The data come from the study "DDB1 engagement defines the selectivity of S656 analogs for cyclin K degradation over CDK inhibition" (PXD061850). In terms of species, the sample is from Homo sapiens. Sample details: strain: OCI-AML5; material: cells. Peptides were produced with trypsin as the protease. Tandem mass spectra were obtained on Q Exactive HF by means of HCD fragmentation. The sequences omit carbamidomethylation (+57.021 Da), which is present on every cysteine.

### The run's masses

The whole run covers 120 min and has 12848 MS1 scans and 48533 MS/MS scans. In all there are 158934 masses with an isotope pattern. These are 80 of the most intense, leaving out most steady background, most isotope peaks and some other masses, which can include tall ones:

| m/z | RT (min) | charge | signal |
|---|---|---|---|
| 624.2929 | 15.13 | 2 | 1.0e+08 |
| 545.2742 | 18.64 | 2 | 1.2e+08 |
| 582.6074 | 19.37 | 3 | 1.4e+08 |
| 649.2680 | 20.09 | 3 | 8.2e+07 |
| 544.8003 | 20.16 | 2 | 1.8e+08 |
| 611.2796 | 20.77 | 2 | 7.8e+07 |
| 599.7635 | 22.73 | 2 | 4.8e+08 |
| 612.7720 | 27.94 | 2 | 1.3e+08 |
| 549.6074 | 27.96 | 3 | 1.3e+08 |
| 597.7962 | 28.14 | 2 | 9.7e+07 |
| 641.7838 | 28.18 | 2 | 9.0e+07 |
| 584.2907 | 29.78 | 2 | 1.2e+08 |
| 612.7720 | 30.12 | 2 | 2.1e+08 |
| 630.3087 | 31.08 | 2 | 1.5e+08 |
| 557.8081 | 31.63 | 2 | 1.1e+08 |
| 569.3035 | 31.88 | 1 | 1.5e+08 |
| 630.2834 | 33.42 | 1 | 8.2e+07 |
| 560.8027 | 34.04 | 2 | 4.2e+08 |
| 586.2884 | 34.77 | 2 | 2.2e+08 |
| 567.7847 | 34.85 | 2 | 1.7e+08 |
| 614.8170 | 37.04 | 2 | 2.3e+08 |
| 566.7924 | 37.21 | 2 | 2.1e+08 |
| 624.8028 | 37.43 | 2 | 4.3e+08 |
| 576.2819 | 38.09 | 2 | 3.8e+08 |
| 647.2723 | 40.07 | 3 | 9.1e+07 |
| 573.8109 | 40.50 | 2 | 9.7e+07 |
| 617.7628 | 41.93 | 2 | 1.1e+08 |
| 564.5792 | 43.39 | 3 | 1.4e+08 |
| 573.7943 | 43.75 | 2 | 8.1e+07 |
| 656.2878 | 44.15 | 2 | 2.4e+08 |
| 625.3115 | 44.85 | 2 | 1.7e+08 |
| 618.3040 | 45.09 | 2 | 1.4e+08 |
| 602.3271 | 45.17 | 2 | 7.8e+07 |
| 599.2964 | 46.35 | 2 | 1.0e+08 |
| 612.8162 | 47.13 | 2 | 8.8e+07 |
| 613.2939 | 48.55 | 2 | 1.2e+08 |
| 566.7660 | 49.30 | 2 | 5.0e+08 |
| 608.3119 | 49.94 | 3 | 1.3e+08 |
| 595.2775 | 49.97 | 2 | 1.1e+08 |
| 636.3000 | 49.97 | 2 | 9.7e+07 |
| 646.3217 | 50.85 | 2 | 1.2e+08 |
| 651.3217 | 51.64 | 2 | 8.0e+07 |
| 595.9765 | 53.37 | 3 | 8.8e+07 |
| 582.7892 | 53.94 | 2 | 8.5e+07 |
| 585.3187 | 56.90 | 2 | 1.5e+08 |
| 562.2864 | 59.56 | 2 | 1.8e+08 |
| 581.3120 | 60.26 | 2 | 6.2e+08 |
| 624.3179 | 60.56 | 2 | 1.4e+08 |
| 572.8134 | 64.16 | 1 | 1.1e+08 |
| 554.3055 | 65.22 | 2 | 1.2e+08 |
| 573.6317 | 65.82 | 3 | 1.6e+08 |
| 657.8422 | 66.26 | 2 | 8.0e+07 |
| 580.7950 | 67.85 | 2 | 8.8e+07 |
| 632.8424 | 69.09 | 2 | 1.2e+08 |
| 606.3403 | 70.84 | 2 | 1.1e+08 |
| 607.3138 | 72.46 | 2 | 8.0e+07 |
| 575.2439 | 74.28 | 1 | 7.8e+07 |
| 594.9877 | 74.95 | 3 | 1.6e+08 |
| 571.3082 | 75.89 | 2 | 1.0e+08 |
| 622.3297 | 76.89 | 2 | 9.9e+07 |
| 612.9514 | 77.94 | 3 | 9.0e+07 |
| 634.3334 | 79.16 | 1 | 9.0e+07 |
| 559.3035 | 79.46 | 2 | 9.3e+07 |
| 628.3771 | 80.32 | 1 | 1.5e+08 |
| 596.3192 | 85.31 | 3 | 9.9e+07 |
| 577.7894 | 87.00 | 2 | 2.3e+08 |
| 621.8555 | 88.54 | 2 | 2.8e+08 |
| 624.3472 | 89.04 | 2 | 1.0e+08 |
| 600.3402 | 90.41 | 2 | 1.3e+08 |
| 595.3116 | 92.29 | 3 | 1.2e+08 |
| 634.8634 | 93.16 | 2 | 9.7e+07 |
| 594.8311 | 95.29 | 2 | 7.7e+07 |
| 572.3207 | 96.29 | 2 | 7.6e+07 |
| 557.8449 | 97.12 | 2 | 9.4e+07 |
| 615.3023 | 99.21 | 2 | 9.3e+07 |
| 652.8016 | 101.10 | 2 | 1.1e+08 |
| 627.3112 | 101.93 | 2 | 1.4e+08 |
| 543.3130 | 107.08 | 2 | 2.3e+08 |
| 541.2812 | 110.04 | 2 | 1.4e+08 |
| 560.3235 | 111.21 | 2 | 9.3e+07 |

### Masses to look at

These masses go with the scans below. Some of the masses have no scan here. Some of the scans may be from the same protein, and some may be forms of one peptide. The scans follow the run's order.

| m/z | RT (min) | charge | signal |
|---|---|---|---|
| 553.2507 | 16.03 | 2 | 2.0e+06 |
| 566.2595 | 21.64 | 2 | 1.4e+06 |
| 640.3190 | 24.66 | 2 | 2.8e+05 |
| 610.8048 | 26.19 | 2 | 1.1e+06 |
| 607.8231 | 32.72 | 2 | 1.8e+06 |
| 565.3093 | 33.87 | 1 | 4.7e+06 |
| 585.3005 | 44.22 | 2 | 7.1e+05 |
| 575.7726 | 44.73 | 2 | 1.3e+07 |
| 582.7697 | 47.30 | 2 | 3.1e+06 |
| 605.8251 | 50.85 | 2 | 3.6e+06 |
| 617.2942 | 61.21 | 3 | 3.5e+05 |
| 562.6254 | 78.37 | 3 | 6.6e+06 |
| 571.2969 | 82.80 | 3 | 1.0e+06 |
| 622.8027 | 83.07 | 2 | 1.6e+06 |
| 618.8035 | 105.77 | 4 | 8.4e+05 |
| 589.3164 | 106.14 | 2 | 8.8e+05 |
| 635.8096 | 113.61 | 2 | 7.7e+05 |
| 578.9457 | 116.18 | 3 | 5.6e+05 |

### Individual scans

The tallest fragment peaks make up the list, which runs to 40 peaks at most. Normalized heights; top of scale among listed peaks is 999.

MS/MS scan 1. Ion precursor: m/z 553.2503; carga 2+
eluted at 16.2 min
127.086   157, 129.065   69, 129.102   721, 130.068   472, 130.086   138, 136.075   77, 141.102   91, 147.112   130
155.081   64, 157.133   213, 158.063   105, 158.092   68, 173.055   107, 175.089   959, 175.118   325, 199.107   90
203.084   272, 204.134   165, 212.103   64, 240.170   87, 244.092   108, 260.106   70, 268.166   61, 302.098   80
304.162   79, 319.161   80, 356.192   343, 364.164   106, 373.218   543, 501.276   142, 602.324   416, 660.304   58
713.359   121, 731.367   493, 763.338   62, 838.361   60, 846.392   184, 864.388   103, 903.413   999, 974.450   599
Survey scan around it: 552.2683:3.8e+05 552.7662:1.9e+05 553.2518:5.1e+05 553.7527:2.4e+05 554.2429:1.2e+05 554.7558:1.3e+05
Candidate sequences:
  MAGDETQPTR, confident
Ion assignments:
  129.065 internal-AG
  158.092 y1-NH3
  173.055 internal-GD
  175.089 a2
  175.118 y1
  199.107 internal-PT
  203.084 b2
  244.092 internal-AGD
  260.106 b3
  302.098 internal-GDE
  356.192 y3-NH3
  373.218 y3
  501.276 y4
  602.324 y5
  713.359 y6-H2O
  731.367 y6
  846.392 y7
  903.413 y8
  974.450 y9

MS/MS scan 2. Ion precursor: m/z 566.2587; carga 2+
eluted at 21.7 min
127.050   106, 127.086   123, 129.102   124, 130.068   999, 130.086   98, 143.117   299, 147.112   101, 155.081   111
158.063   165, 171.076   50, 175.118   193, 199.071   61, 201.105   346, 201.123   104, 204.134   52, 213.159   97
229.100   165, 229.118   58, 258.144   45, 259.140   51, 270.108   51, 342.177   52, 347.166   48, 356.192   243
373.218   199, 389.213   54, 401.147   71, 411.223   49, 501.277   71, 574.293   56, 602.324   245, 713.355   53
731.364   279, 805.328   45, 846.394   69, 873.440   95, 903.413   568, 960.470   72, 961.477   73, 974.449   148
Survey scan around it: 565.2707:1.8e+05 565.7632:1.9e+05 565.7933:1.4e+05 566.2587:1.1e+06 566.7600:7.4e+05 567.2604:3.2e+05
Against scan 1, this peptide measures about 26.02 Da heavier. Shared peaks include scan 1's y1, y3, y4, y5, y6, y7, y8 and y9. Moved by the same mass: scan 1's b2 to 229.100.
Candidate sequences:
  (+26.02)-MAGDETQPTR, fairly confident
Ion assignments:
  130.068 a1
  158.063 b1
  175.118 y1
  201.105 a2
  229.100 b2
  259.140 y2-NH3
  356.192 y3-NH3
  373.218 y3
  401.147 b4
  501.277 y4
  602.324 y5
  713.355 y6-H2O
  731.364 y6
  846.394 y7
  903.413 y8
  974.449 y9

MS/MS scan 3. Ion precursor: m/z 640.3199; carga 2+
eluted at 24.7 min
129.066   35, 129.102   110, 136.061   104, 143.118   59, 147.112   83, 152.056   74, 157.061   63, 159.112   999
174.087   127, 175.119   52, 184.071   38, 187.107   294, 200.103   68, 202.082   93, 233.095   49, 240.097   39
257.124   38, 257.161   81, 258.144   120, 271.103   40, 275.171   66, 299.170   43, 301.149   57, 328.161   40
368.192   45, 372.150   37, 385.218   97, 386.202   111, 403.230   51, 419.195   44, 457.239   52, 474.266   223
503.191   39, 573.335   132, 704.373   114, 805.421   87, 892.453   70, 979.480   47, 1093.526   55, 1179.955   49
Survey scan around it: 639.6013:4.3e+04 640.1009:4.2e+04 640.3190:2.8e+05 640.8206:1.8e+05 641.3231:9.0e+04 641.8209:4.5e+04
Candidate sequences:
  SVNSSTMVAQQK, confident
Ion assignments:
  129.102 y1-H2O
  147.112 y1
  159.112 a2
  174.087 internal-NS-CO
  184.071 internal-NS-H2O
  187.107 b2
  200.103 internal-AQ
  202.082 internal-NS
  233.095 internal-TM
  257.124 internal-QQ
  257.161 y2-H2O
  258.144 y2-NH3
  275.171 y2
  299.170 internal-VAQ
  301.149 b3
  328.161 internal-AQQ
  385.218 y3-H2O
  386.202 y3-NH3
  403.230 y3
  419.195 internal-STMV
  457.239 y4-NH3
  474.266 y4
  573.335 y5
  704.373 y6
  805.421 y7
  892.453 y8
  979.480 y9
  1093.526 y10

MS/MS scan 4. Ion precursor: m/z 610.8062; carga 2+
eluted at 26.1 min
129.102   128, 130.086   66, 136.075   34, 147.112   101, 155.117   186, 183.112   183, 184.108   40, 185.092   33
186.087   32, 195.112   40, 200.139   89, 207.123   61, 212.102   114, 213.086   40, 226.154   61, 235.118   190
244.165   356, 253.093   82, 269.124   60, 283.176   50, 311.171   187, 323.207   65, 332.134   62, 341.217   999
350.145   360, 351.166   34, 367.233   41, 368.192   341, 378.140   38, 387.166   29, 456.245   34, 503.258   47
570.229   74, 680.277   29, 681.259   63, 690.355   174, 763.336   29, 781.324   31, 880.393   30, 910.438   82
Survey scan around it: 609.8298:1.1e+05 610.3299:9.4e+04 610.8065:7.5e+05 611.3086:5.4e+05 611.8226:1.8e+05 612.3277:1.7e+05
Candidate sequences:
  (+26.02)-VGQGYPHDPPK, fairly confident
Ion assignments:
  129.102 y1-H2O
  130.086 y1-NH3
  136.075 Y immonium
  147.112 y1
  155.117 a2
  183.112 b2
  185.092 internal-DP-CO
  186.087 internal-GQ
  195.112 internal-PP
  207.123 internal-PH-CO
  213.086 internal-DP
  226.154 y2-H2O
  235.118 internal-PH
  244.165 y2
  253.093 internal-HD
  283.176 a3
  311.171 b3
  323.207 y3-H2O
  341.217 y3
  350.145 internal-PHD
  351.166 b4-NH3
  368.192 b4
  456.245 y4
  690.355 y6
  880.393 b8
  910.438 y8

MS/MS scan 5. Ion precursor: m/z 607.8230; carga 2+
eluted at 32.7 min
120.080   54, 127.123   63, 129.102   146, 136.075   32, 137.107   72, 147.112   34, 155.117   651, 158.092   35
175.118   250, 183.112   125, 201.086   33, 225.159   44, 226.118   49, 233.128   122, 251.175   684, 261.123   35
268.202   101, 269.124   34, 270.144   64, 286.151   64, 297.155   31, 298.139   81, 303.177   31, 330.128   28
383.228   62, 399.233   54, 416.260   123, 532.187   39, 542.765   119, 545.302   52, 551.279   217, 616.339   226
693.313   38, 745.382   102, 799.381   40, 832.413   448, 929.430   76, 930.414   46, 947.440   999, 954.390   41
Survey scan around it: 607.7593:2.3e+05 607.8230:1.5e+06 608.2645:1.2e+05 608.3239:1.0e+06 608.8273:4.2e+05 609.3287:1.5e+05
Candidate sequences:
  (+26.02)-LKDSEAELQR, leaning
Ion assignments:
  158.092 y1-NH3
  175.118 y1
  201.086 internal-EA
  251.175 b2-NH3
  268.202 b2
  286.151 y2-NH3
  303.177 y2
  330.128 internal-EAE
  383.228 b3
  399.233 y3-NH3
  416.260 y3
  545.302 y4
  616.339 y5
  745.382 y6
  799.381 b7
  832.413 y7
  929.430 y8-H2O
  930.414 y8-NH3
  947.440 y8

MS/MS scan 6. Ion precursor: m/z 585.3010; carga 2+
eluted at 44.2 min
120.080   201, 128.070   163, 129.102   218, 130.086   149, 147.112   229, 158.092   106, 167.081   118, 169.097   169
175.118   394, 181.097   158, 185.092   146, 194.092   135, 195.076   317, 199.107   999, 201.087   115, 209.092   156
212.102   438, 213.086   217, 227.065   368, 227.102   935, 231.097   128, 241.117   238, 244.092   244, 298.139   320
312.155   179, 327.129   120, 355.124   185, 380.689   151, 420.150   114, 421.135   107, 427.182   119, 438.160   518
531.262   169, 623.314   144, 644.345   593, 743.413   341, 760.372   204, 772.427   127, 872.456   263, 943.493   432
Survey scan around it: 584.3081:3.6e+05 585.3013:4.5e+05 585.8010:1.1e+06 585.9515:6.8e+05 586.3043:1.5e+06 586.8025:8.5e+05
Candidate sequences:
  (+26.02)-EAAEVLQNNR, fairly confident
Ion assignments:
  128.070 a1
  158.092 y1-NH3
  175.118 y1
  199.107 a2
  201.087 internal-AE
  209.092 b2-H2O
  227.102 b2
  298.139 b3
  427.182 b4
  531.262 y4
  644.345 y5
  743.413 y6
  872.456 y7
  943.493 y8

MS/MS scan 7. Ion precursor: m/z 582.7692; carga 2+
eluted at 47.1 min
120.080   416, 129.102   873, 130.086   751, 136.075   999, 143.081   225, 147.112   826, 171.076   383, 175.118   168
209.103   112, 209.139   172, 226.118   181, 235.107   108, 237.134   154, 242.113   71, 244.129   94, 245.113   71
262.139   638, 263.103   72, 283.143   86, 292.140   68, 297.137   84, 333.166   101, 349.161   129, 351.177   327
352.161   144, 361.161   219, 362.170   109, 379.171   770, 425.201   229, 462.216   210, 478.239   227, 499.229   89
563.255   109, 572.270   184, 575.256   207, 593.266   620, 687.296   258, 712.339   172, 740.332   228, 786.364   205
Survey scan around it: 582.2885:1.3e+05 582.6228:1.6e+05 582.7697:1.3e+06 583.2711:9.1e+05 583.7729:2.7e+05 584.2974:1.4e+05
Candidate sequences:
  (+26.02)-SGAHVDFYDK, fairly confident
Ion assignments:
  120.080 F immonium
  129.102 y1-H2O
  130.086 y1-NH3
  136.075 Y immonium
  143.081 a2
  147.112 y1
  171.076 b2
  209.103 internal-AH
  209.139 internal-HV-CO
  235.107 internal-DF-CO
  237.134 internal-HV
  242.113 b3
  244.129 y2-H2O
  245.113 y2-NH3
  262.139 y2
  263.103 internal-DF
  297.137 b6++
  351.177 a4
  352.161 internal-HVD
  361.161 b4-H2O
  362.170 internal-VDF
  379.171 b4
  425.201 y3
  462.216 y7++
  478.239 b5
  499.229 internal-HVDF
  572.270 y4
  575.256 b6-H2O
  593.266 b6
  687.296 y5
  712.339 a7
  740.332 b7
  786.364 y6

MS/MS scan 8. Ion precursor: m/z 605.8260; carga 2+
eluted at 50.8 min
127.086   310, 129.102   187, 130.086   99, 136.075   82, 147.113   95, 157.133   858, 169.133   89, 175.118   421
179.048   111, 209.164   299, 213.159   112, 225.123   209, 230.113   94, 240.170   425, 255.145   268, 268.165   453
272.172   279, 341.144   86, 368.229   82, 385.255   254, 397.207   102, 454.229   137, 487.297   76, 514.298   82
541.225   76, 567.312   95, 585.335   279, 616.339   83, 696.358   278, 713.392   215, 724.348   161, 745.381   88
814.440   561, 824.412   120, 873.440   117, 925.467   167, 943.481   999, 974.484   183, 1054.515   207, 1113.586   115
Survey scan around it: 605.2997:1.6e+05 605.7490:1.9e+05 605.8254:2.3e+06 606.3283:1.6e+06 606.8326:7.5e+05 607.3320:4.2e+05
Candidate sequences:
  (+26.02)-IQETQAELPR, fairly confident
Ion assignments:
  175.118 y1
  230.113 internal-TQ
  240.170 a2
  255.145 y2-NH3
  268.165 b2
  272.172 y2
  368.229 y3-NH3
  385.255 y3
  397.207 b3
  514.298 y4
  585.335 y5
  713.392 y6
  814.440 y7
  925.467 y8-H2O
  943.481 y8
  1054.515 y9-NH3

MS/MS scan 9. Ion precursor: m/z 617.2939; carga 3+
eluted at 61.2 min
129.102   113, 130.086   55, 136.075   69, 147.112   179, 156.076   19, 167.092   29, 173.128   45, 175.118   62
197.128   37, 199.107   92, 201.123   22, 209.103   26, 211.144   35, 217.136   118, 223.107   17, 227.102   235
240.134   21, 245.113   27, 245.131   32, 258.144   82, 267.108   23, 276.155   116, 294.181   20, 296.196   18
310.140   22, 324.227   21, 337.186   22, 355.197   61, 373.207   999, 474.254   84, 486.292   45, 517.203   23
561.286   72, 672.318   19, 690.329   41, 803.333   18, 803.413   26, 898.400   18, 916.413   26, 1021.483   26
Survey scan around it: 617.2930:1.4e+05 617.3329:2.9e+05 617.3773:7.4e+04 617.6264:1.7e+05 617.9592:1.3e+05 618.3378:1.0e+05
Candidate sequences:
  LSYEHAQSMIESPTEK, confident
Ion assignments:
  129.102 y1-H2O
  130.086 y1-NH3
  136.075 Y immonium
  147.112 y1
  173.128 a2
  201.123 b2
  258.144 y2-H2O
  276.155 y2
  474.254 y4
  517.203 internal-SYEH
  561.286 y5
  672.318 y6-H2O
  690.329 y6
  803.413 y7
  898.400 b8-H2O
  916.413 b8
  1021.483 y9

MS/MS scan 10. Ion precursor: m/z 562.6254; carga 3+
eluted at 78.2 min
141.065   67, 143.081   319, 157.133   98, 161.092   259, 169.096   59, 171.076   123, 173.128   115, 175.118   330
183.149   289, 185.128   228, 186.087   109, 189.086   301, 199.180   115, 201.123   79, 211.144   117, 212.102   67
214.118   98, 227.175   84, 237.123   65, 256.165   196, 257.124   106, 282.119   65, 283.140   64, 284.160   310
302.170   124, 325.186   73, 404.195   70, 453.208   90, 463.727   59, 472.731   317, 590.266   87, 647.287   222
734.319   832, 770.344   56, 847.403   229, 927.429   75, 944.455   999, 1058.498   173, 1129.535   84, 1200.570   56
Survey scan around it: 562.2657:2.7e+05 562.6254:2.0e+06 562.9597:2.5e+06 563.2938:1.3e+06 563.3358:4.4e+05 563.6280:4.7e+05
Candidate sequences:
  TSILAAANPISGHYDR, confident
Ion assignments:
  143.081 internal-AA
  157.133 internal-LA-CO
  161.092 a2
  171.076 b2-H2O
  173.128 internal-SI-CO
  175.118 y1
  183.149 internal-PI-CO
  185.128 internal-LA
  186.087 internal-AN
  189.086 b2
  199.180 internal-IL-CO
  201.123 internal-SI
  211.144 internal-PI
  212.102 internal-NP
  214.118 internal-AAA
  227.175 internal-IL
  256.165 internal-LAA
  257.124 internal-AAN
  282.119 internal-SGH
  283.140 internal-ANP
  284.160 b3-H2O
  302.170 b3
  325.186 internal-NPI
  453.208 y3
  463.727 y8-H2O++
  472.731 y8++
  590.266 y4
  647.287 y5
  734.319 y6
  847.403 y7
  927.429 y8-NH3
  944.455 y8
  1058.498 y9
  1129.535 y10
  1200.570 y11

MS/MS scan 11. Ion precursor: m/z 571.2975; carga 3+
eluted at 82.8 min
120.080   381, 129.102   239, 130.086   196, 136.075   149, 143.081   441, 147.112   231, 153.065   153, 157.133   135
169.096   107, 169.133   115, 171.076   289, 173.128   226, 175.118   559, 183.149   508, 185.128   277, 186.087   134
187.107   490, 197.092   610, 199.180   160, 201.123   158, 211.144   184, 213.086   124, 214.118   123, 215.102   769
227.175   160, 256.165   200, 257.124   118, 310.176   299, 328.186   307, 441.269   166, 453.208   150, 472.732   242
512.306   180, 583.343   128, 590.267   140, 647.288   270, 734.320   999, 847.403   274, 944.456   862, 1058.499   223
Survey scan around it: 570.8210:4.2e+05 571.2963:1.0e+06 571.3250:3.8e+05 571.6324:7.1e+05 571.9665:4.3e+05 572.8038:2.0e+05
Against scan 10, this peptide measures about 26.02 Da heavier. Shared peaks include that scan's y3, y4, y5, y6, y7, y8, y8++ and y9. Moved by the same mass: that scan's b2 to 215.102, b3 to 328.186.
Candidate sequences:
  (+26.02)-TSILAAANPISGHYDR, fairly confident
Ion assignments:
  136.075 Y immonium
  143.081 internal-AA
  157.133 internal-LA-CO
  173.128 internal-SI-CO
  175.118 y1
  183.149 internal-PI-CO
  185.128 internal-LA
  186.087 internal-AN
  187.107 a2
  197.092 b2-H2O
  199.180 internal-IL-CO
  201.123 internal-SI
  211.144 internal-PI
  214.118 internal-AAA
  215.102 b2
  227.175 internal-IL
  256.165 internal-LAA
  257.124 internal-AAN
  310.176 b3-H2O
  328.186 b3
  441.269 b4
  453.208 y3
  472.732 y8++
  512.306 b5
  583.343 b6
  590.267 y4
  647.288 y5
  734.320 y6
  847.403 y7
  944.456 y8
  1058.499 y9

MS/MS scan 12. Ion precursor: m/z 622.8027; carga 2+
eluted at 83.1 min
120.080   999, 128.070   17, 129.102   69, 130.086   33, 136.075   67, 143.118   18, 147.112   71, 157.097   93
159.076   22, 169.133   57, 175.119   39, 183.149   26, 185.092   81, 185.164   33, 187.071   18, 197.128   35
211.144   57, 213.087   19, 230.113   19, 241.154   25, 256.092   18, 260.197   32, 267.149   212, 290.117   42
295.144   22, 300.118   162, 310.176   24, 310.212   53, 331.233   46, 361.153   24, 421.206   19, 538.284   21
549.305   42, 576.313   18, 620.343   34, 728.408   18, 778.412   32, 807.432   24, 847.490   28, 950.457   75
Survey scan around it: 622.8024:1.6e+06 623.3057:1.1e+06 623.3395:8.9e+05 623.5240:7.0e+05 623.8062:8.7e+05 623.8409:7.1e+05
Candidate sequences:
  FFGDSAASMAIK, confident
Ion assignments:
  120.080 F immonium
  129.102 y1-H2O
  130.086 y1-NH3
  147.112 y1
  159.076 internal-SA
  230.113 internal-SAA
  260.197 y2
  267.149 a2
  290.117 internal-ASM
  295.144 b2
  331.233 y3
  361.153 internal-AASM
  549.305 y5
  620.343 y6
  778.412 y8
  950.457 y10

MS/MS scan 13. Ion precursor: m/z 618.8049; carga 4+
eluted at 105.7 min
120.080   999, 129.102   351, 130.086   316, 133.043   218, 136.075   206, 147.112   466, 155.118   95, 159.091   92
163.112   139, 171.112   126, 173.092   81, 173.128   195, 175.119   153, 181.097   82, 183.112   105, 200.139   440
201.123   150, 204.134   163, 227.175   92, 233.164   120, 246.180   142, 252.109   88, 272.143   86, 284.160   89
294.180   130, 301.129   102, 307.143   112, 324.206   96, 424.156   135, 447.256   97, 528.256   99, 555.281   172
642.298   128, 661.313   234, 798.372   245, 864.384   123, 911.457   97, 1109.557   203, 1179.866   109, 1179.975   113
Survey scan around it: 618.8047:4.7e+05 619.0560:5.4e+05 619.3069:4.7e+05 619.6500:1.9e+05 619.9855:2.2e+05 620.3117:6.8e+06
Candidate sequences:
  NLYHNLCTSLFPTIHGNDEVK, fairly confident
Ion assignments:
  120.080 F immonium
  129.102 y1-H2O
  130.086 y1-NH3
  133.043 C(cam) immonium
  136.075 Y immonium
  147.112 y1
  173.128 internal-SL-CO
  183.112 internal-SL-H2O
  200.139 a2
  201.123 internal-SL
  246.180 y2
  252.109 internal-HN
  301.129 internal-YH
  424.156 internal-HGND
  528.256 b4
  555.281 y10++
  642.298 b5
  661.313 y6
  798.372 y7
  911.457 y8
  1109.557 y10

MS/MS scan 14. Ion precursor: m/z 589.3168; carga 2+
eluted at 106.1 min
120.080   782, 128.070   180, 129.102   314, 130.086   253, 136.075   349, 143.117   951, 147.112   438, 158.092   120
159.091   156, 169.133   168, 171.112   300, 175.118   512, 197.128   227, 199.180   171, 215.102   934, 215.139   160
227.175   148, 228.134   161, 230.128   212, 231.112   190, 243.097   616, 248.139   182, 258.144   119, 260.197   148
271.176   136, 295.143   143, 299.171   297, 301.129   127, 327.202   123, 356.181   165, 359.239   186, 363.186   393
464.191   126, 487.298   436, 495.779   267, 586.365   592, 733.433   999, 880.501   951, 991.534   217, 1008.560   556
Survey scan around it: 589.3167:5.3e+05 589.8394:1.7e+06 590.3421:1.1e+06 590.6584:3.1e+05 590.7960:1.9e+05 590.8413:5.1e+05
Candidate sequences:
  (+26.02)-SELVNWYLK, tentative
Ion assignments:
  129.102 y1-H2O
  130.086 y1-NH3
  136.075 Y immonium
  147.112 y1
  159.091 W immonium
  215.102 a2
  243.097 b2
  260.197 y2
  327.202 internal-LVN
  356.181 b3
  464.191 internal-NWY

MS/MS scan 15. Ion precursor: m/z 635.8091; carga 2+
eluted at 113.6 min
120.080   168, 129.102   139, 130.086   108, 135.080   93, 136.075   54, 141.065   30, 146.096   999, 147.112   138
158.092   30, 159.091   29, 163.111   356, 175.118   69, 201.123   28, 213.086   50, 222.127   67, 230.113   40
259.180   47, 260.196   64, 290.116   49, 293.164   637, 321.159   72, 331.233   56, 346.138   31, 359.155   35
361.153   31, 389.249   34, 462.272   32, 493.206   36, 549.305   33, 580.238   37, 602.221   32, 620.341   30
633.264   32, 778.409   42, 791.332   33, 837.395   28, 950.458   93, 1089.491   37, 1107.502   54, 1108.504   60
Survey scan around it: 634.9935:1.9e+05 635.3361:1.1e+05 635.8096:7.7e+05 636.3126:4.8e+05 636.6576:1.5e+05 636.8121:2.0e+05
Compared with scan 12, the neutral mass is about 26.01 Da heavier. The peaks in common include scan 12's y1, y2, y3, y5, y6, y8 and y10. Moved by the same mass: that scan's b2 to 321.159.
Candidate sequences:
  (+26.02)-FFGDSAASMAIK, fairly confident
Ion assignments:
  120.080 F immonium
  129.102 y1-H2O
  130.086 y1-NH3
  146.096 a1
  147.112 y1
  230.113 internal-SAA
  260.196 y2
  290.116 internal-ASM
  293.164 a2
  321.159 b2
  331.233 y3
  361.153 internal-AASM
  462.272 y4
  493.206 b4
  549.305 y5
  580.238 b5
  620.341 y6
  633.264 b6-H2O
  778.409 y8
  791.332 b8-H2O
  950.458 y10

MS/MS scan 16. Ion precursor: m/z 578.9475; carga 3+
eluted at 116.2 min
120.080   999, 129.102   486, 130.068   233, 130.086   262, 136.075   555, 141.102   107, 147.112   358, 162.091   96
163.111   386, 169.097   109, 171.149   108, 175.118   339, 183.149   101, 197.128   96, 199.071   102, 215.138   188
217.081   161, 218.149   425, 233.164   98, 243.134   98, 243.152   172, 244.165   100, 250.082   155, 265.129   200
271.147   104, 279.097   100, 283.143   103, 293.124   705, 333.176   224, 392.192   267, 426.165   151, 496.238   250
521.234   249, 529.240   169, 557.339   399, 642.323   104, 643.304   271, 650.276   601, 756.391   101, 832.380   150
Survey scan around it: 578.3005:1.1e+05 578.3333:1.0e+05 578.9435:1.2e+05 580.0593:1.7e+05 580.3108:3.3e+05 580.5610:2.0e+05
Candidate sequences:
  (+26.02)-EHVEEISELFYDAK, fairly confident
Ion assignments:
  120.080 F immonium
  129.102 y1-H2O
  130.086 y1-NH3
  136.075 Y immonium
  147.112 y1
  199.071 internal-SE-H2O
  215.138 internal-EI-CO
  217.081 internal-SE
  218.149 y2
  243.134 internal-EI
  265.129 a2
  279.097 internal-YD
  293.124 b2
  333.176 y3
  392.192 b3
  426.165 internal-FYD
  496.238 y4
  521.234 b4
  643.304 y5
  650.276 b5
  756.391 y6
  832.380 b7-H2O

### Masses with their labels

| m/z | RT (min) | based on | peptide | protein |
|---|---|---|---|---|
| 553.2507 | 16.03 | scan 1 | MAGDETQPTR | SREK1 (or a close relative) |
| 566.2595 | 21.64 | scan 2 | (+26.02)-MAGDETQPTR | SREK1 (or a close relative) |
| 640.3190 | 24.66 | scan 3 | SVNSSTMVAQQK | SEPTIN7 |
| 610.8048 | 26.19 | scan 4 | (+26.02)-VGQGYPHDPPK | UBE2M |
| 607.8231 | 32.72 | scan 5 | (+26.02)-LKDSEAELQR (uncertain) | SEPTIN7, if the peptide is right |
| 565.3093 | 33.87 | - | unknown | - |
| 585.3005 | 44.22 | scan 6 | (+26.02)-EAAEVLQNNR | UBE2M |
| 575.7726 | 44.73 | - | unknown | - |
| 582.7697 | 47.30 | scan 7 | (+26.02)-SGAHVDFYDK | SPR |
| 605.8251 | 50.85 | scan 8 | (+26.02)-IQETQAELPR | MCM6 |
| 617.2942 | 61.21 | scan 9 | LSYEHAQSMIESPTEK | DIS3L2 |
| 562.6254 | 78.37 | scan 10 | TSILAAANPISGHYDR | MCM6 |
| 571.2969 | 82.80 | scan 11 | (+26.02)-TSILAAANPISGHYDR | MCM6 |
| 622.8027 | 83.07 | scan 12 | FFGDSAASMAIK | HYOU1 |
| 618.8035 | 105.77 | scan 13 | NLYHNLCTSLFPTIHGNDEVK | MCM6 |
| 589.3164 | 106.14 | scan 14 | (+26.02)-SELVNWYLK (only a guess) | MCM6, if the peptide is right |
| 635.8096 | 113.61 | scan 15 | (+26.02)-FFGDSAASMAIK | HYOU1 |
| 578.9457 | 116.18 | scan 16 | (+26.02)-EHVEEISELFYDAK | RUVBL1 |

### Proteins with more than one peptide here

- Scans 4 and 6: 2 peptides of NEDD8-conjugating enzyme Ubc12 (UBE2M, P61081). These scans cover residues 82-92 and 148-157 of its 183 residues.
- Scans 8, 10, 11 and 13: 3 peptides of DNA replication licensing factor MCM6 (MCM6, Q14566). These scans cover residues 208-217, 345-365 and 497-512 of its 821 residues. Scan 14 may belong here too.